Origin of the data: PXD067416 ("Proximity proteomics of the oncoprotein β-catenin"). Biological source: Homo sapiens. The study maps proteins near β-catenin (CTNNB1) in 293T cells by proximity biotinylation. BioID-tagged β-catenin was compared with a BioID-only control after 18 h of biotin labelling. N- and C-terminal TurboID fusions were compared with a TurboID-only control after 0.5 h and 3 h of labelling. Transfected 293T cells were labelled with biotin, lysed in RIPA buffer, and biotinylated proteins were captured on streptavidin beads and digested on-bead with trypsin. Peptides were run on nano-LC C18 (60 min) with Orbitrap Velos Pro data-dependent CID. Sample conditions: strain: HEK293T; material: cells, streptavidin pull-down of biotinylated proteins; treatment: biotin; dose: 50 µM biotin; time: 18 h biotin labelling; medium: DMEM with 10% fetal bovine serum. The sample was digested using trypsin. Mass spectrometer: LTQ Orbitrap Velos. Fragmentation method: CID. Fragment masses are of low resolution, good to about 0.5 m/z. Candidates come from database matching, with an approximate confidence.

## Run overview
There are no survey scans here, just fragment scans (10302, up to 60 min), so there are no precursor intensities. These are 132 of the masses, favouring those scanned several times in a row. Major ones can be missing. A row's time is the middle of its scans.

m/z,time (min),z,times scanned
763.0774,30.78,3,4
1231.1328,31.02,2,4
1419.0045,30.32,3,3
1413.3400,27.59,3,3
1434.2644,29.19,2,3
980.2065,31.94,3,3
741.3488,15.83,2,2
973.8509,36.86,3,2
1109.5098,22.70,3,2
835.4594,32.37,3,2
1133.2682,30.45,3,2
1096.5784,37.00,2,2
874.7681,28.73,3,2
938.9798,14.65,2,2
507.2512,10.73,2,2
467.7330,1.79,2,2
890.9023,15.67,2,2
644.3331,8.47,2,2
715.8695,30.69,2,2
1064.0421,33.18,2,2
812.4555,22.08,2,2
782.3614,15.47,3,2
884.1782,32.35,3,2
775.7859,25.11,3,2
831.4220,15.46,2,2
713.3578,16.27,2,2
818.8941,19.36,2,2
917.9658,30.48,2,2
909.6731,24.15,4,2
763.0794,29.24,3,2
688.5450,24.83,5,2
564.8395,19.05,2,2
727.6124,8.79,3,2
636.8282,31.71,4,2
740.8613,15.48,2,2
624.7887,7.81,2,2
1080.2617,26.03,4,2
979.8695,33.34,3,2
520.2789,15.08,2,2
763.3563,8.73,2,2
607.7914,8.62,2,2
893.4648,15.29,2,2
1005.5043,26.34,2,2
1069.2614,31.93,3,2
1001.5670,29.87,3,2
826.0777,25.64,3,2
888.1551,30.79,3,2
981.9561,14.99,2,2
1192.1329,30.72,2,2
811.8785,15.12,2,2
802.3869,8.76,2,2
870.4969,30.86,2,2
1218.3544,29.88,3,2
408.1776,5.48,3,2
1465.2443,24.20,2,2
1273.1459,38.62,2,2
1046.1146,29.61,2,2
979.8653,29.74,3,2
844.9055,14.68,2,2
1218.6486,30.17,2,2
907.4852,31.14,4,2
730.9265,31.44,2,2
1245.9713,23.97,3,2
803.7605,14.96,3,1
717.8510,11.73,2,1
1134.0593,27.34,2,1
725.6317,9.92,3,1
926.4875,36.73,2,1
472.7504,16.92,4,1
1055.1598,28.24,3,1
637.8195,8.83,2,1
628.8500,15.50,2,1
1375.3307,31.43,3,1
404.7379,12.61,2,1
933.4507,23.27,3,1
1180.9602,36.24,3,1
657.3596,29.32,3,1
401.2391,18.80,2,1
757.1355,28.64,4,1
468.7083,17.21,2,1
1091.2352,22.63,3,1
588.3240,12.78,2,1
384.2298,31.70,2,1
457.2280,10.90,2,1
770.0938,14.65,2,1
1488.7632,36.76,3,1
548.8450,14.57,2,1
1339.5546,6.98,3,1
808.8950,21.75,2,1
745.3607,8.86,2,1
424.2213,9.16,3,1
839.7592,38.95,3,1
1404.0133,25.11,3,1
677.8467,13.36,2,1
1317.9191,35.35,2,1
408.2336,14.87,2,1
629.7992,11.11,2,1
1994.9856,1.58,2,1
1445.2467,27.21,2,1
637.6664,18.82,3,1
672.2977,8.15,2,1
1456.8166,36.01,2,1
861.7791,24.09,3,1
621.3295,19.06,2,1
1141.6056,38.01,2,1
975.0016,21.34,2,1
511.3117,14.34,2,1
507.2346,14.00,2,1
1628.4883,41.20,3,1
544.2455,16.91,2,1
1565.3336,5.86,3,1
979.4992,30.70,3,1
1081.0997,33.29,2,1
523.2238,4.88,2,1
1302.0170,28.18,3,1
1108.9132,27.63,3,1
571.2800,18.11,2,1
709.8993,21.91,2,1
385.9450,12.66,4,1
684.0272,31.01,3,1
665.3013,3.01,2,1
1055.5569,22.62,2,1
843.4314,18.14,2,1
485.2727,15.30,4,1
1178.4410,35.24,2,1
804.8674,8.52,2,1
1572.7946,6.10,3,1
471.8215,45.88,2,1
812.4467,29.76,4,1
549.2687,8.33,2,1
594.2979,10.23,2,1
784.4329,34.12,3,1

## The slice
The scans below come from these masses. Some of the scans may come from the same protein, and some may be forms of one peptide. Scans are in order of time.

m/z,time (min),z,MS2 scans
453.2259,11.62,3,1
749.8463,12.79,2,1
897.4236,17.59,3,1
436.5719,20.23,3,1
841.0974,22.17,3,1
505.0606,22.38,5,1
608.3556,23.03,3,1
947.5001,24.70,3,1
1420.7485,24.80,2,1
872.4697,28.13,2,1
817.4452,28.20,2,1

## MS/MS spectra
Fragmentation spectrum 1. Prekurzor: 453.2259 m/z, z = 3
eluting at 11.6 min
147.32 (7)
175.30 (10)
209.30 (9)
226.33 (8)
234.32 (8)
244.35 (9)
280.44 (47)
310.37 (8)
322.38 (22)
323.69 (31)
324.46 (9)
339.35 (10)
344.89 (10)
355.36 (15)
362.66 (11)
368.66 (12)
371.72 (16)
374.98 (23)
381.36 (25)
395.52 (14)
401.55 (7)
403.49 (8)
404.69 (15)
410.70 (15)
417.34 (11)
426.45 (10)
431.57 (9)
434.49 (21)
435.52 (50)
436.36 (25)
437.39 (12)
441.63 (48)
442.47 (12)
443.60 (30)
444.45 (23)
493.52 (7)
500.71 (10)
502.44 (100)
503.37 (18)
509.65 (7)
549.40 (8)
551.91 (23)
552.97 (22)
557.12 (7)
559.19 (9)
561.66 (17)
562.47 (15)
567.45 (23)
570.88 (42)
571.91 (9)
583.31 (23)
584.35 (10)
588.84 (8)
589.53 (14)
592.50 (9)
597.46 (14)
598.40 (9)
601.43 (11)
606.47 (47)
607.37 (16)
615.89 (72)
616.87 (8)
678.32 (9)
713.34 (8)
Labelled peaks: 147.32 -> y1, 355.36 -> y3, 557.12 -> y5, 601.43 -> y10++, 559.19 -> b4, 280.44 -> b4++, 344.89 -> b5++, 502.44 -> b8++, 570.88 -> b9++, 606.47 -> b10++
Peptide candidates:
- RRMDEISDHAK 99%

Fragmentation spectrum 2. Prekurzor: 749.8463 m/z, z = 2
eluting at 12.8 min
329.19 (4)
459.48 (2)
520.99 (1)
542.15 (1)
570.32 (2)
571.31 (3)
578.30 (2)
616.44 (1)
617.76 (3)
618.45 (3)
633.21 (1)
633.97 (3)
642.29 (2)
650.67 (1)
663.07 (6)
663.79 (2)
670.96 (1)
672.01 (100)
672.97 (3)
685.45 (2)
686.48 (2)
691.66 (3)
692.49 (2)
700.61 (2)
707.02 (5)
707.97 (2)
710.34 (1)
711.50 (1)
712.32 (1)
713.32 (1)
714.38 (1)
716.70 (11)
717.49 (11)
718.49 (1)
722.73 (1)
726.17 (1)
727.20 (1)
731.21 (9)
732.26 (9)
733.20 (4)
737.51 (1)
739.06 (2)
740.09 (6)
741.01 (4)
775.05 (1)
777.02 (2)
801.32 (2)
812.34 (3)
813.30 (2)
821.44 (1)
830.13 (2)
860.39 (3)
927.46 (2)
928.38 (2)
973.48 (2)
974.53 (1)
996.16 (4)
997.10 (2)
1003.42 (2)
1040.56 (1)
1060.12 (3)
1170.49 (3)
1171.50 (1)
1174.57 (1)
Labelled peaks: 329.19 -> y3, 571.31 -> y6, 672.01 -> y14++, 1170.49 -> b13, 1171.50 -> b13 13C
Peptide candidates:
- GVPAGNSDTEGGQPGR 90%

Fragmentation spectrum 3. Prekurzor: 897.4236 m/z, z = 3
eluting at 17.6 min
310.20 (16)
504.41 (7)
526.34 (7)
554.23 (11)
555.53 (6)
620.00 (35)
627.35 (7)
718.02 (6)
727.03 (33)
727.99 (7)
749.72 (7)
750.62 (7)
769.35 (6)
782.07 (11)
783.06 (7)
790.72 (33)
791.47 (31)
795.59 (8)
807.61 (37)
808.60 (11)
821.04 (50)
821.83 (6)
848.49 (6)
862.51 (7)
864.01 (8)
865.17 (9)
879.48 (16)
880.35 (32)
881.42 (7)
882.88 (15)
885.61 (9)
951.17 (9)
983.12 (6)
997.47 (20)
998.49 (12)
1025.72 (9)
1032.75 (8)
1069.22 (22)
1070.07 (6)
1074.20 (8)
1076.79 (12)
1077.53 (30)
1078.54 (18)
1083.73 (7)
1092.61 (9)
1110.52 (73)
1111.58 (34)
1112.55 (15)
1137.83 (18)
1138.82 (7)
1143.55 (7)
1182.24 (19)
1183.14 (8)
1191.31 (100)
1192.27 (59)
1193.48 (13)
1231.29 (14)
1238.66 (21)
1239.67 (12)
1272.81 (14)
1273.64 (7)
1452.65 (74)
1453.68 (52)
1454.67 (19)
Labelled peaks: 310.20 -> y2, 526.34 -> y4, 627.35 -> y5, 1077.53 -> y8, 1452.65 -> y11, 727.03 -> y11++, 790.72 -> y12++, 1025.72 -> y16++, 1069.22 -> y17++, 1137.83 -> y18++, 821.04 -> y20+++, 864.01 -> y21+++, 554.23 -> b5, 769.35 -> b7, 997.47 -> b9, 1110.52 -> b10, 1238.66 -> b11, 620.00 -> b11++, 807.61 -> b14++, 951.17 -> b16++, 1032.75 -> b17++, 1191.31 -> b20++, 1272.81 -> b21++, 718.02 -> y11-H2O++, 782.07 -> y12-H2O++, 880.35 -> b8-H2O, 1092.61 -> b10-H2O, 1074.20 -> b18-H2O++, 1182.24 -> b20-H2O++, 998.49 -> b9 13C, 1078.54 -> y8 13C, 1111.58 -> b10 13C, 1239.67 -> b11 13C, 1453.68 -> y11 13C
Peptide candidates:
- TEGEHSKEVIKPYDWTYTTDYK 99%

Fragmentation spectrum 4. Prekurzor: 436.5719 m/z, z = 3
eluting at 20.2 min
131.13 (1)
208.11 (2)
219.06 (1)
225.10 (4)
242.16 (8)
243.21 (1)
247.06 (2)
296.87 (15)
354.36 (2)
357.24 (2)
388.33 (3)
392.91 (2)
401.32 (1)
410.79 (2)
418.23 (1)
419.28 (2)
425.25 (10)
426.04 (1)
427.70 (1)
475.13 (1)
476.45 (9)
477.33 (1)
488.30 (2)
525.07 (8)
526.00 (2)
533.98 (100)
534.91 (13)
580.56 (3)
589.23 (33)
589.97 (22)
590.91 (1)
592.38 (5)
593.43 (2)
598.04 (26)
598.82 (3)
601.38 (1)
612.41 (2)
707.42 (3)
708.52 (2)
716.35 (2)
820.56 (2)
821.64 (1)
Labelled peaks: 388.33 -> y3, 592.38 -> y5, 296.87 -> y5++, 707.42 -> y6, 354.36 -> y6++, 410.79 -> y7++, 476.45 -> y8++, 533.98 -> y9++, 598.04 -> y10++, 242.16 -> b2, 488.30 -> b4, 716.35 -> b6, 225.10 -> b2-NH3, 589.23 -> y10-H2O++ or y10-NH3++, 593.43 -> y5 13C, 708.52 -> y6 13C
Peptide candidates:
- LQDMLDGFIKK 99%

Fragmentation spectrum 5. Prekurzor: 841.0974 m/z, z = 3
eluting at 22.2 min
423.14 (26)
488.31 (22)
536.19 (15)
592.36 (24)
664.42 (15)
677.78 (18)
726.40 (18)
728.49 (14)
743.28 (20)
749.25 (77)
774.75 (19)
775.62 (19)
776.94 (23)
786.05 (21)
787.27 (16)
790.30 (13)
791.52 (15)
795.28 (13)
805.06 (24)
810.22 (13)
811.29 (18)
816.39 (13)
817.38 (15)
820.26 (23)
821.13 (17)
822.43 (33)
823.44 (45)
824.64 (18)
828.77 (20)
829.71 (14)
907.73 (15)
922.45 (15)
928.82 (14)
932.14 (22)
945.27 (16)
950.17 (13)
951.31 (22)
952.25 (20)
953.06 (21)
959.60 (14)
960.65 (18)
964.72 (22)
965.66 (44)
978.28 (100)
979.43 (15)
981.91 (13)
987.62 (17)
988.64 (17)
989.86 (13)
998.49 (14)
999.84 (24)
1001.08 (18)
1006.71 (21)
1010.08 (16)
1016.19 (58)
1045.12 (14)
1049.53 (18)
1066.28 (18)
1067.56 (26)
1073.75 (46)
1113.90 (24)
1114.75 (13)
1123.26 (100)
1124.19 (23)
Labelled peaks: 592.36 -> y5, 820.26 -> y7, 951.31 -> y8, 1066.28 -> y9, 987.62 -> y17++, 1016.19 -> y18++, 1073.75 -> y19++, 1123.26 -> y20++, 749.25 -> y20+++, 664.42 -> b12++, 728.49 -> b13++, 786.05 -> b14++, 907.73 -> b16++, 965.66 -> b17++, 1067.56 -> b19++
Peptide candidates:
- YIVN[Deamidated]GSHEANKLQDMLDGFIKK 85%
- YIVNGSHEAN[Deamidated]KLQDMLDGFIKK 5%
The peaks do not settle the modification site.

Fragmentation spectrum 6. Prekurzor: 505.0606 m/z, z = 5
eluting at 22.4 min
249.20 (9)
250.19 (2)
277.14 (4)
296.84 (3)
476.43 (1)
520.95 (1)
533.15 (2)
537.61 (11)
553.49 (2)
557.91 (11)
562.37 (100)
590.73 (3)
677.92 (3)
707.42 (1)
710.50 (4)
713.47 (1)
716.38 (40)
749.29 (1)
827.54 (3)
Labelled peaks: 296.84 -> y5++, 707.42 -> y6, 677.92 -> y18+++, 716.38 -> y19+++, 277.14 -> b2, 249.20 -> a2
Peptide candidates:
- YIVN[Deamidated]GSHEANKLQDMLDGFIKK 65%
- YIVNGSHEAN[Deamidated]KLQDMLDGFIKK 15%
- YIVNGSHEANKLQ[Deamidated]DMLDGFIKK 5%
The peaks do not settle the modification site.

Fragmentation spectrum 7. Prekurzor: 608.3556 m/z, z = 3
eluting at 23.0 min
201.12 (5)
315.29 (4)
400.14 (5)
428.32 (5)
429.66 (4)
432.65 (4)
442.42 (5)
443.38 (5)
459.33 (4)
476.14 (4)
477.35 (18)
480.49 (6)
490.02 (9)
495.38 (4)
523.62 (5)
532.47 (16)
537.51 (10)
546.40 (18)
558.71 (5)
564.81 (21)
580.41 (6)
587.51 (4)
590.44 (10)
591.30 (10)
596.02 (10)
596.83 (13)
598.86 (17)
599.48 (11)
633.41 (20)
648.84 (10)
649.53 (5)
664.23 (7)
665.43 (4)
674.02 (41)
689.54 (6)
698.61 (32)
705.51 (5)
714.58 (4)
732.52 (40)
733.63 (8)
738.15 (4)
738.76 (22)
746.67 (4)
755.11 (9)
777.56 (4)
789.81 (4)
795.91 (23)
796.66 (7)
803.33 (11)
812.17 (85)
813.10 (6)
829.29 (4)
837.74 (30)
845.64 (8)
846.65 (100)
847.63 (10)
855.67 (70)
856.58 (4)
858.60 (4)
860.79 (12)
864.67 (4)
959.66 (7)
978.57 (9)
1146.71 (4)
Labelled peaks: 477.35 -> y4, 633.41 -> y5, 732.52 -> y6, 845.64 -> y7, 959.66 -> y8, 480.49 -> y8++, 580.41 -> y10++, 648.84 -> y11++, 698.61 -> y12++, 755.11 -> y13++, 812.17 -> y14++, 855.67 -> y15++, 201.12 -> b2, 315.29 -> b3, 428.32 -> b4, 777.56 -> b7, 864.67 -> b8, 978.57 -> b9, 490.02 -> b9++, 546.40 -> b10++, 596.02 -> b11++, 674.02 -> b12++, 795.91 -> b14++, 846.65 -> b15++, 459.33 -> y4-H2O, 714.58 -> y6-H2O, 537.51 -> b10-H2O++, 837.74 -> b15-H2O++, 564.81 -> b15+++ or y15-H2O+++, 733.63 -> y6 13C
Peptide candidates:
- ISNIVHISNLVRPFTL 99%

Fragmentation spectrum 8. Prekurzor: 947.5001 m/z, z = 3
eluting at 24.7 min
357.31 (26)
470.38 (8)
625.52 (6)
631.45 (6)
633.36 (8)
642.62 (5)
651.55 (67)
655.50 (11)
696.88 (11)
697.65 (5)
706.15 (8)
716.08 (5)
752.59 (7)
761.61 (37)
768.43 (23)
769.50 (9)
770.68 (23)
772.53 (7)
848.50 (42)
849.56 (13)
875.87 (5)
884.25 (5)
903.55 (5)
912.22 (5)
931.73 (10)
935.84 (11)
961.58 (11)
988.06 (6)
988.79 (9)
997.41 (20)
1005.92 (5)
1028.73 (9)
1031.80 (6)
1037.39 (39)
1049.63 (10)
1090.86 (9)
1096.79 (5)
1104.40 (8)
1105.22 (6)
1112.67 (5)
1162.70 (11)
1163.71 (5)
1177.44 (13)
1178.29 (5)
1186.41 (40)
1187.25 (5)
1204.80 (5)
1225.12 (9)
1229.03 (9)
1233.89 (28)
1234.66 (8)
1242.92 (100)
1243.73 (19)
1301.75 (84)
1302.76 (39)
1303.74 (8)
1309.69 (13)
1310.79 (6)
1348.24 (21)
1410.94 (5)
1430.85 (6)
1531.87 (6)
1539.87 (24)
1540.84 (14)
Labelled peaks: 357.31 -> y3, 470.38 -> y4, 633.36 -> y5, 848.50 -> y7, 961.58 -> y8, 1204.80 -> y10, 1301.75 -> y11, 651.55 -> y11++, 1430.85 -> y12, 716.08 -> y12++, 1531.87 -> y13, 988.79 -> y17++, 1037.39 -> y18++, 768.43 -> b7, 1049.63 -> b10, 1162.70 -> b11, 1309.69 -> b12, 655.50 -> b12++, 1410.94 -> b13, 706.15 -> b13++, 1539.87 -> b14, 875.87 -> b16++, 997.41 -> b18++, 1104.40 -> b20++, 1186.41 -> b21++, 1242.92 -> b22++, 696.88 -> b13-H2O++, 1233.89 -> b22-H2O++, 761.61 -> y6 or b14-H2O++, 770.68 -> b14++ or y20+++, 931.73 -> b17-H2O++ or y16-NH3++, 769.50 -> b7 13C, 849.56 -> y7 13C, 1163.71 -> b11 13C, 1302.76 -> y11 13C, 1310.79 -> b12 13C, 1540.84 -> b14 13C
Peptide candidates:
- ISSLMHVPPSLFTEPNEISQYLPIK 99%

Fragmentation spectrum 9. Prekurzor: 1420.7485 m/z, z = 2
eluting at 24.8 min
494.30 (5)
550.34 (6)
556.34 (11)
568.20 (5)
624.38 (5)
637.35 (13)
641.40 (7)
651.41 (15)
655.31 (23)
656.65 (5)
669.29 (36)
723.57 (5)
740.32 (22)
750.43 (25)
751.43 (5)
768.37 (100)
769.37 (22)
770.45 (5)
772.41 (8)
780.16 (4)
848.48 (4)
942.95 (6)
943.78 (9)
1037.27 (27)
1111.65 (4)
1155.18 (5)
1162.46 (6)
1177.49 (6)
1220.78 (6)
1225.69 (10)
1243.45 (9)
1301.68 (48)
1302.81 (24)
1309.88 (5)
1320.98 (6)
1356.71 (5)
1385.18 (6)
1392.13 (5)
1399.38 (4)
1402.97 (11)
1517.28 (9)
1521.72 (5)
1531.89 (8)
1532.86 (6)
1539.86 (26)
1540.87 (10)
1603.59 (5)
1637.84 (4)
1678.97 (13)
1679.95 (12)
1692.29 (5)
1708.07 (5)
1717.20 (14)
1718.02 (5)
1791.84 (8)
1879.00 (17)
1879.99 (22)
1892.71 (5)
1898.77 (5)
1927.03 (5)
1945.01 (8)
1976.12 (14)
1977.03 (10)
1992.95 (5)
The same neutral mass as scan 8, in a different charge state and at about the same time. The peaks in common include that scan's b7, b12, b12++, b14, y7, y11, y13 and y18++.
Labelled peaks: 848.48 -> y7, 1301.68 -> y11, 1531.89 -> y13, 1678.97 -> y14, 1791.84 -> y15, 1879.00 -> y16, 1976.12 -> y17, 1037.27 -> y18++, 1155.18 -> y20++, 1220.78 -> y21++, 1320.98 -> y23++, 669.29 -> b6, 768.37 -> b7, 1309.88 -> b12, 655.31 -> b12++, 1539.86 -> b14, 1879.99 -> b17, 1992.95 -> b18, 651.41 -> b6-H2O, 750.43 -> b7-H2O, 1521.72 -> b14-H2O, 641.40 -> a6, 740.32 -> a7, 751.43 -> b7-H2O 13C, 769.37 -> b7 13C, 1302.81 -> y11 13C, 1532.86 -> y13 13C, 1540.87 -> b14 13C, 1679.95 -> y14 13C, 1977.03 -> y17 13C
Peptide candidates:
- ISSLMHVPPSLFTEPNEISQYLPIK 99%

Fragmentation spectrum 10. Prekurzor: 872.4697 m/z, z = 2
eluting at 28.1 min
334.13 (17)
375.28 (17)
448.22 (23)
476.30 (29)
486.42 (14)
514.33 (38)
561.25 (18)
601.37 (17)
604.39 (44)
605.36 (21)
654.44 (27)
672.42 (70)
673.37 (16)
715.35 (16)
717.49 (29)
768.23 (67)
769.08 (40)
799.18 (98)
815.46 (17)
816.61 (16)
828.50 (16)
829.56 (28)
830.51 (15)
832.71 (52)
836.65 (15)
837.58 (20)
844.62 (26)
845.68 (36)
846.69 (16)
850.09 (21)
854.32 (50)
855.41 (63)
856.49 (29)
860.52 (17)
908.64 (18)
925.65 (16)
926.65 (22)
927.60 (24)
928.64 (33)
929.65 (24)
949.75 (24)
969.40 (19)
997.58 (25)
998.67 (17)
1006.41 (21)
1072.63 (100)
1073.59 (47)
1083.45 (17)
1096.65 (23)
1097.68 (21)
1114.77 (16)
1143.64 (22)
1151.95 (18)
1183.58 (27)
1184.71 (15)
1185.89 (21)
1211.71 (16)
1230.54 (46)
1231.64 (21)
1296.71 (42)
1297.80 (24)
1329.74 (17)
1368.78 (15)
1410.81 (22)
Labelled peaks: 334.13 -> y2, 448.22 -> y3, 561.25 -> y4, 1072.63 -> y9, 1143.64 -> y10, 1230.54 -> y11, 1329.74 -> y12, 514.33 -> b5, 601.37 -> b6, 672.42 -> b7, 969.40 -> b10, 1183.58 -> b12, 1296.71 -> b13, 1410.81 -> b14, 654.44 -> b7-H2O, 673.37 -> b7 13C, 1073.59 -> y9 13C, 1184.71 -> b12 13C, 1231.64 -> y11 13C, 1297.80 -> b13 13C
Peptide candidates:
- GPFLVSAPLSTIINWE 95%

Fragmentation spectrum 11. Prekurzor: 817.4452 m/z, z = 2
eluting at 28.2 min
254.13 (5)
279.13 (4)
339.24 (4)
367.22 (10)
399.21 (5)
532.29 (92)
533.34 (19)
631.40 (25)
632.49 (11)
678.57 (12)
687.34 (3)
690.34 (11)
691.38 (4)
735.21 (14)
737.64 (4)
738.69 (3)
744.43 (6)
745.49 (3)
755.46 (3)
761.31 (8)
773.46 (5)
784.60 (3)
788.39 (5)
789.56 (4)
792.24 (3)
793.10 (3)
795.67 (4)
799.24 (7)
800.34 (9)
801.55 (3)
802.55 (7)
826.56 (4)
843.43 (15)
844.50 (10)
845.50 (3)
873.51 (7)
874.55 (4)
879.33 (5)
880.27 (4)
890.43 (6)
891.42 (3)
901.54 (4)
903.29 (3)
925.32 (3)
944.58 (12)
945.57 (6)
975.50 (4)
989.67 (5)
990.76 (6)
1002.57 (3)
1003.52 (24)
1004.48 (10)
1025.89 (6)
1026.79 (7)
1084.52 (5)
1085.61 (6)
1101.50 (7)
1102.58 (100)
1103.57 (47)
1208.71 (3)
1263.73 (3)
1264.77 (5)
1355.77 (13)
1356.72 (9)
Labelled peaks: 279.13 -> y2, 532.29 -> y5, 631.40 -> y6, 873.51 -> y8, 944.58 -> y9, 690.34 -> b6, 761.31 -> b7, 890.43 -> b8, 1003.52 -> b9, 1102.58 -> b10, 1355.77 -> b13, 1084.52 -> b10-H2O, 1085.61 -> b10-NH3, 975.50 -> a9, 533.34 -> y5 13C, 632.49 -> y6 13C, 691.38 -> b6 13C, 874.55 -> y8 13C, 891.42 -> b8 13C, 945.57 -> y9 13C, 1004.48 -> b9 13C, 1103.57 -> b10 13C, 1356.72 -> b13 13C
Peptide candidates:
- YIDQGIAELVPGVLF 90%

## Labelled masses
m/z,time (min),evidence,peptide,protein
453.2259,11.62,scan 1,RRMDEISDHAK,EIF5
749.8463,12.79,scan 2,GVPAGNSDTEGGQPGR,ACIN1
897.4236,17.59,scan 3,TEGEHSKEVIKPYDWTYTTDYK,TIPRL
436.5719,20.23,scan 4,LQDMLDGFIKK,EIF5
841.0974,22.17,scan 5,YIVN[Deamidated]GSHEANKLQDMLDGFIKK (site uncertain),EIF5
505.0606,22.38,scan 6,YIVN[Deamidated]GSHEANKLQDMLDGFIKK (uncertain),"EIF5, if the peptide is right"
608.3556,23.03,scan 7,ISNIVHISNLVRPFTL,ACIN1
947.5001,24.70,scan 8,ISSLMHVPPSLFTEPNEISQYLPIK,TIPRL
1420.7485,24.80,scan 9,ISSLMHVPPSLFTEPNEISQYLPIK,TIPRL
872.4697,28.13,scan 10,GPFLVSAPLSTIINWE,CHD4 (or a close relative)
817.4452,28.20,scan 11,YIDQGIAELVPGVLF,RUVBL1

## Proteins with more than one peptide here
- Scans 1, 4 and 5: 3 peptides of Eukaryotic translation initiation factor 5 (EIF5, P55010). These scans cover residues 74-95 and 214-224 of its 431 residues. Scan 6 may belong here too.
- Scans 2 and 7: 2 peptides of Apoptotic chromatin condensation inducer in the nucleus (ACIN1, Q9UKV3). These scans cover residues 832-847 and 1010-1025 of its 1341 residues.
- Scans 3, 8 and 9: 2 peptides of TIP41-like protein (TIPRL, O75663). These scans cover residues 96-117 and 221-245 of its 272 residues.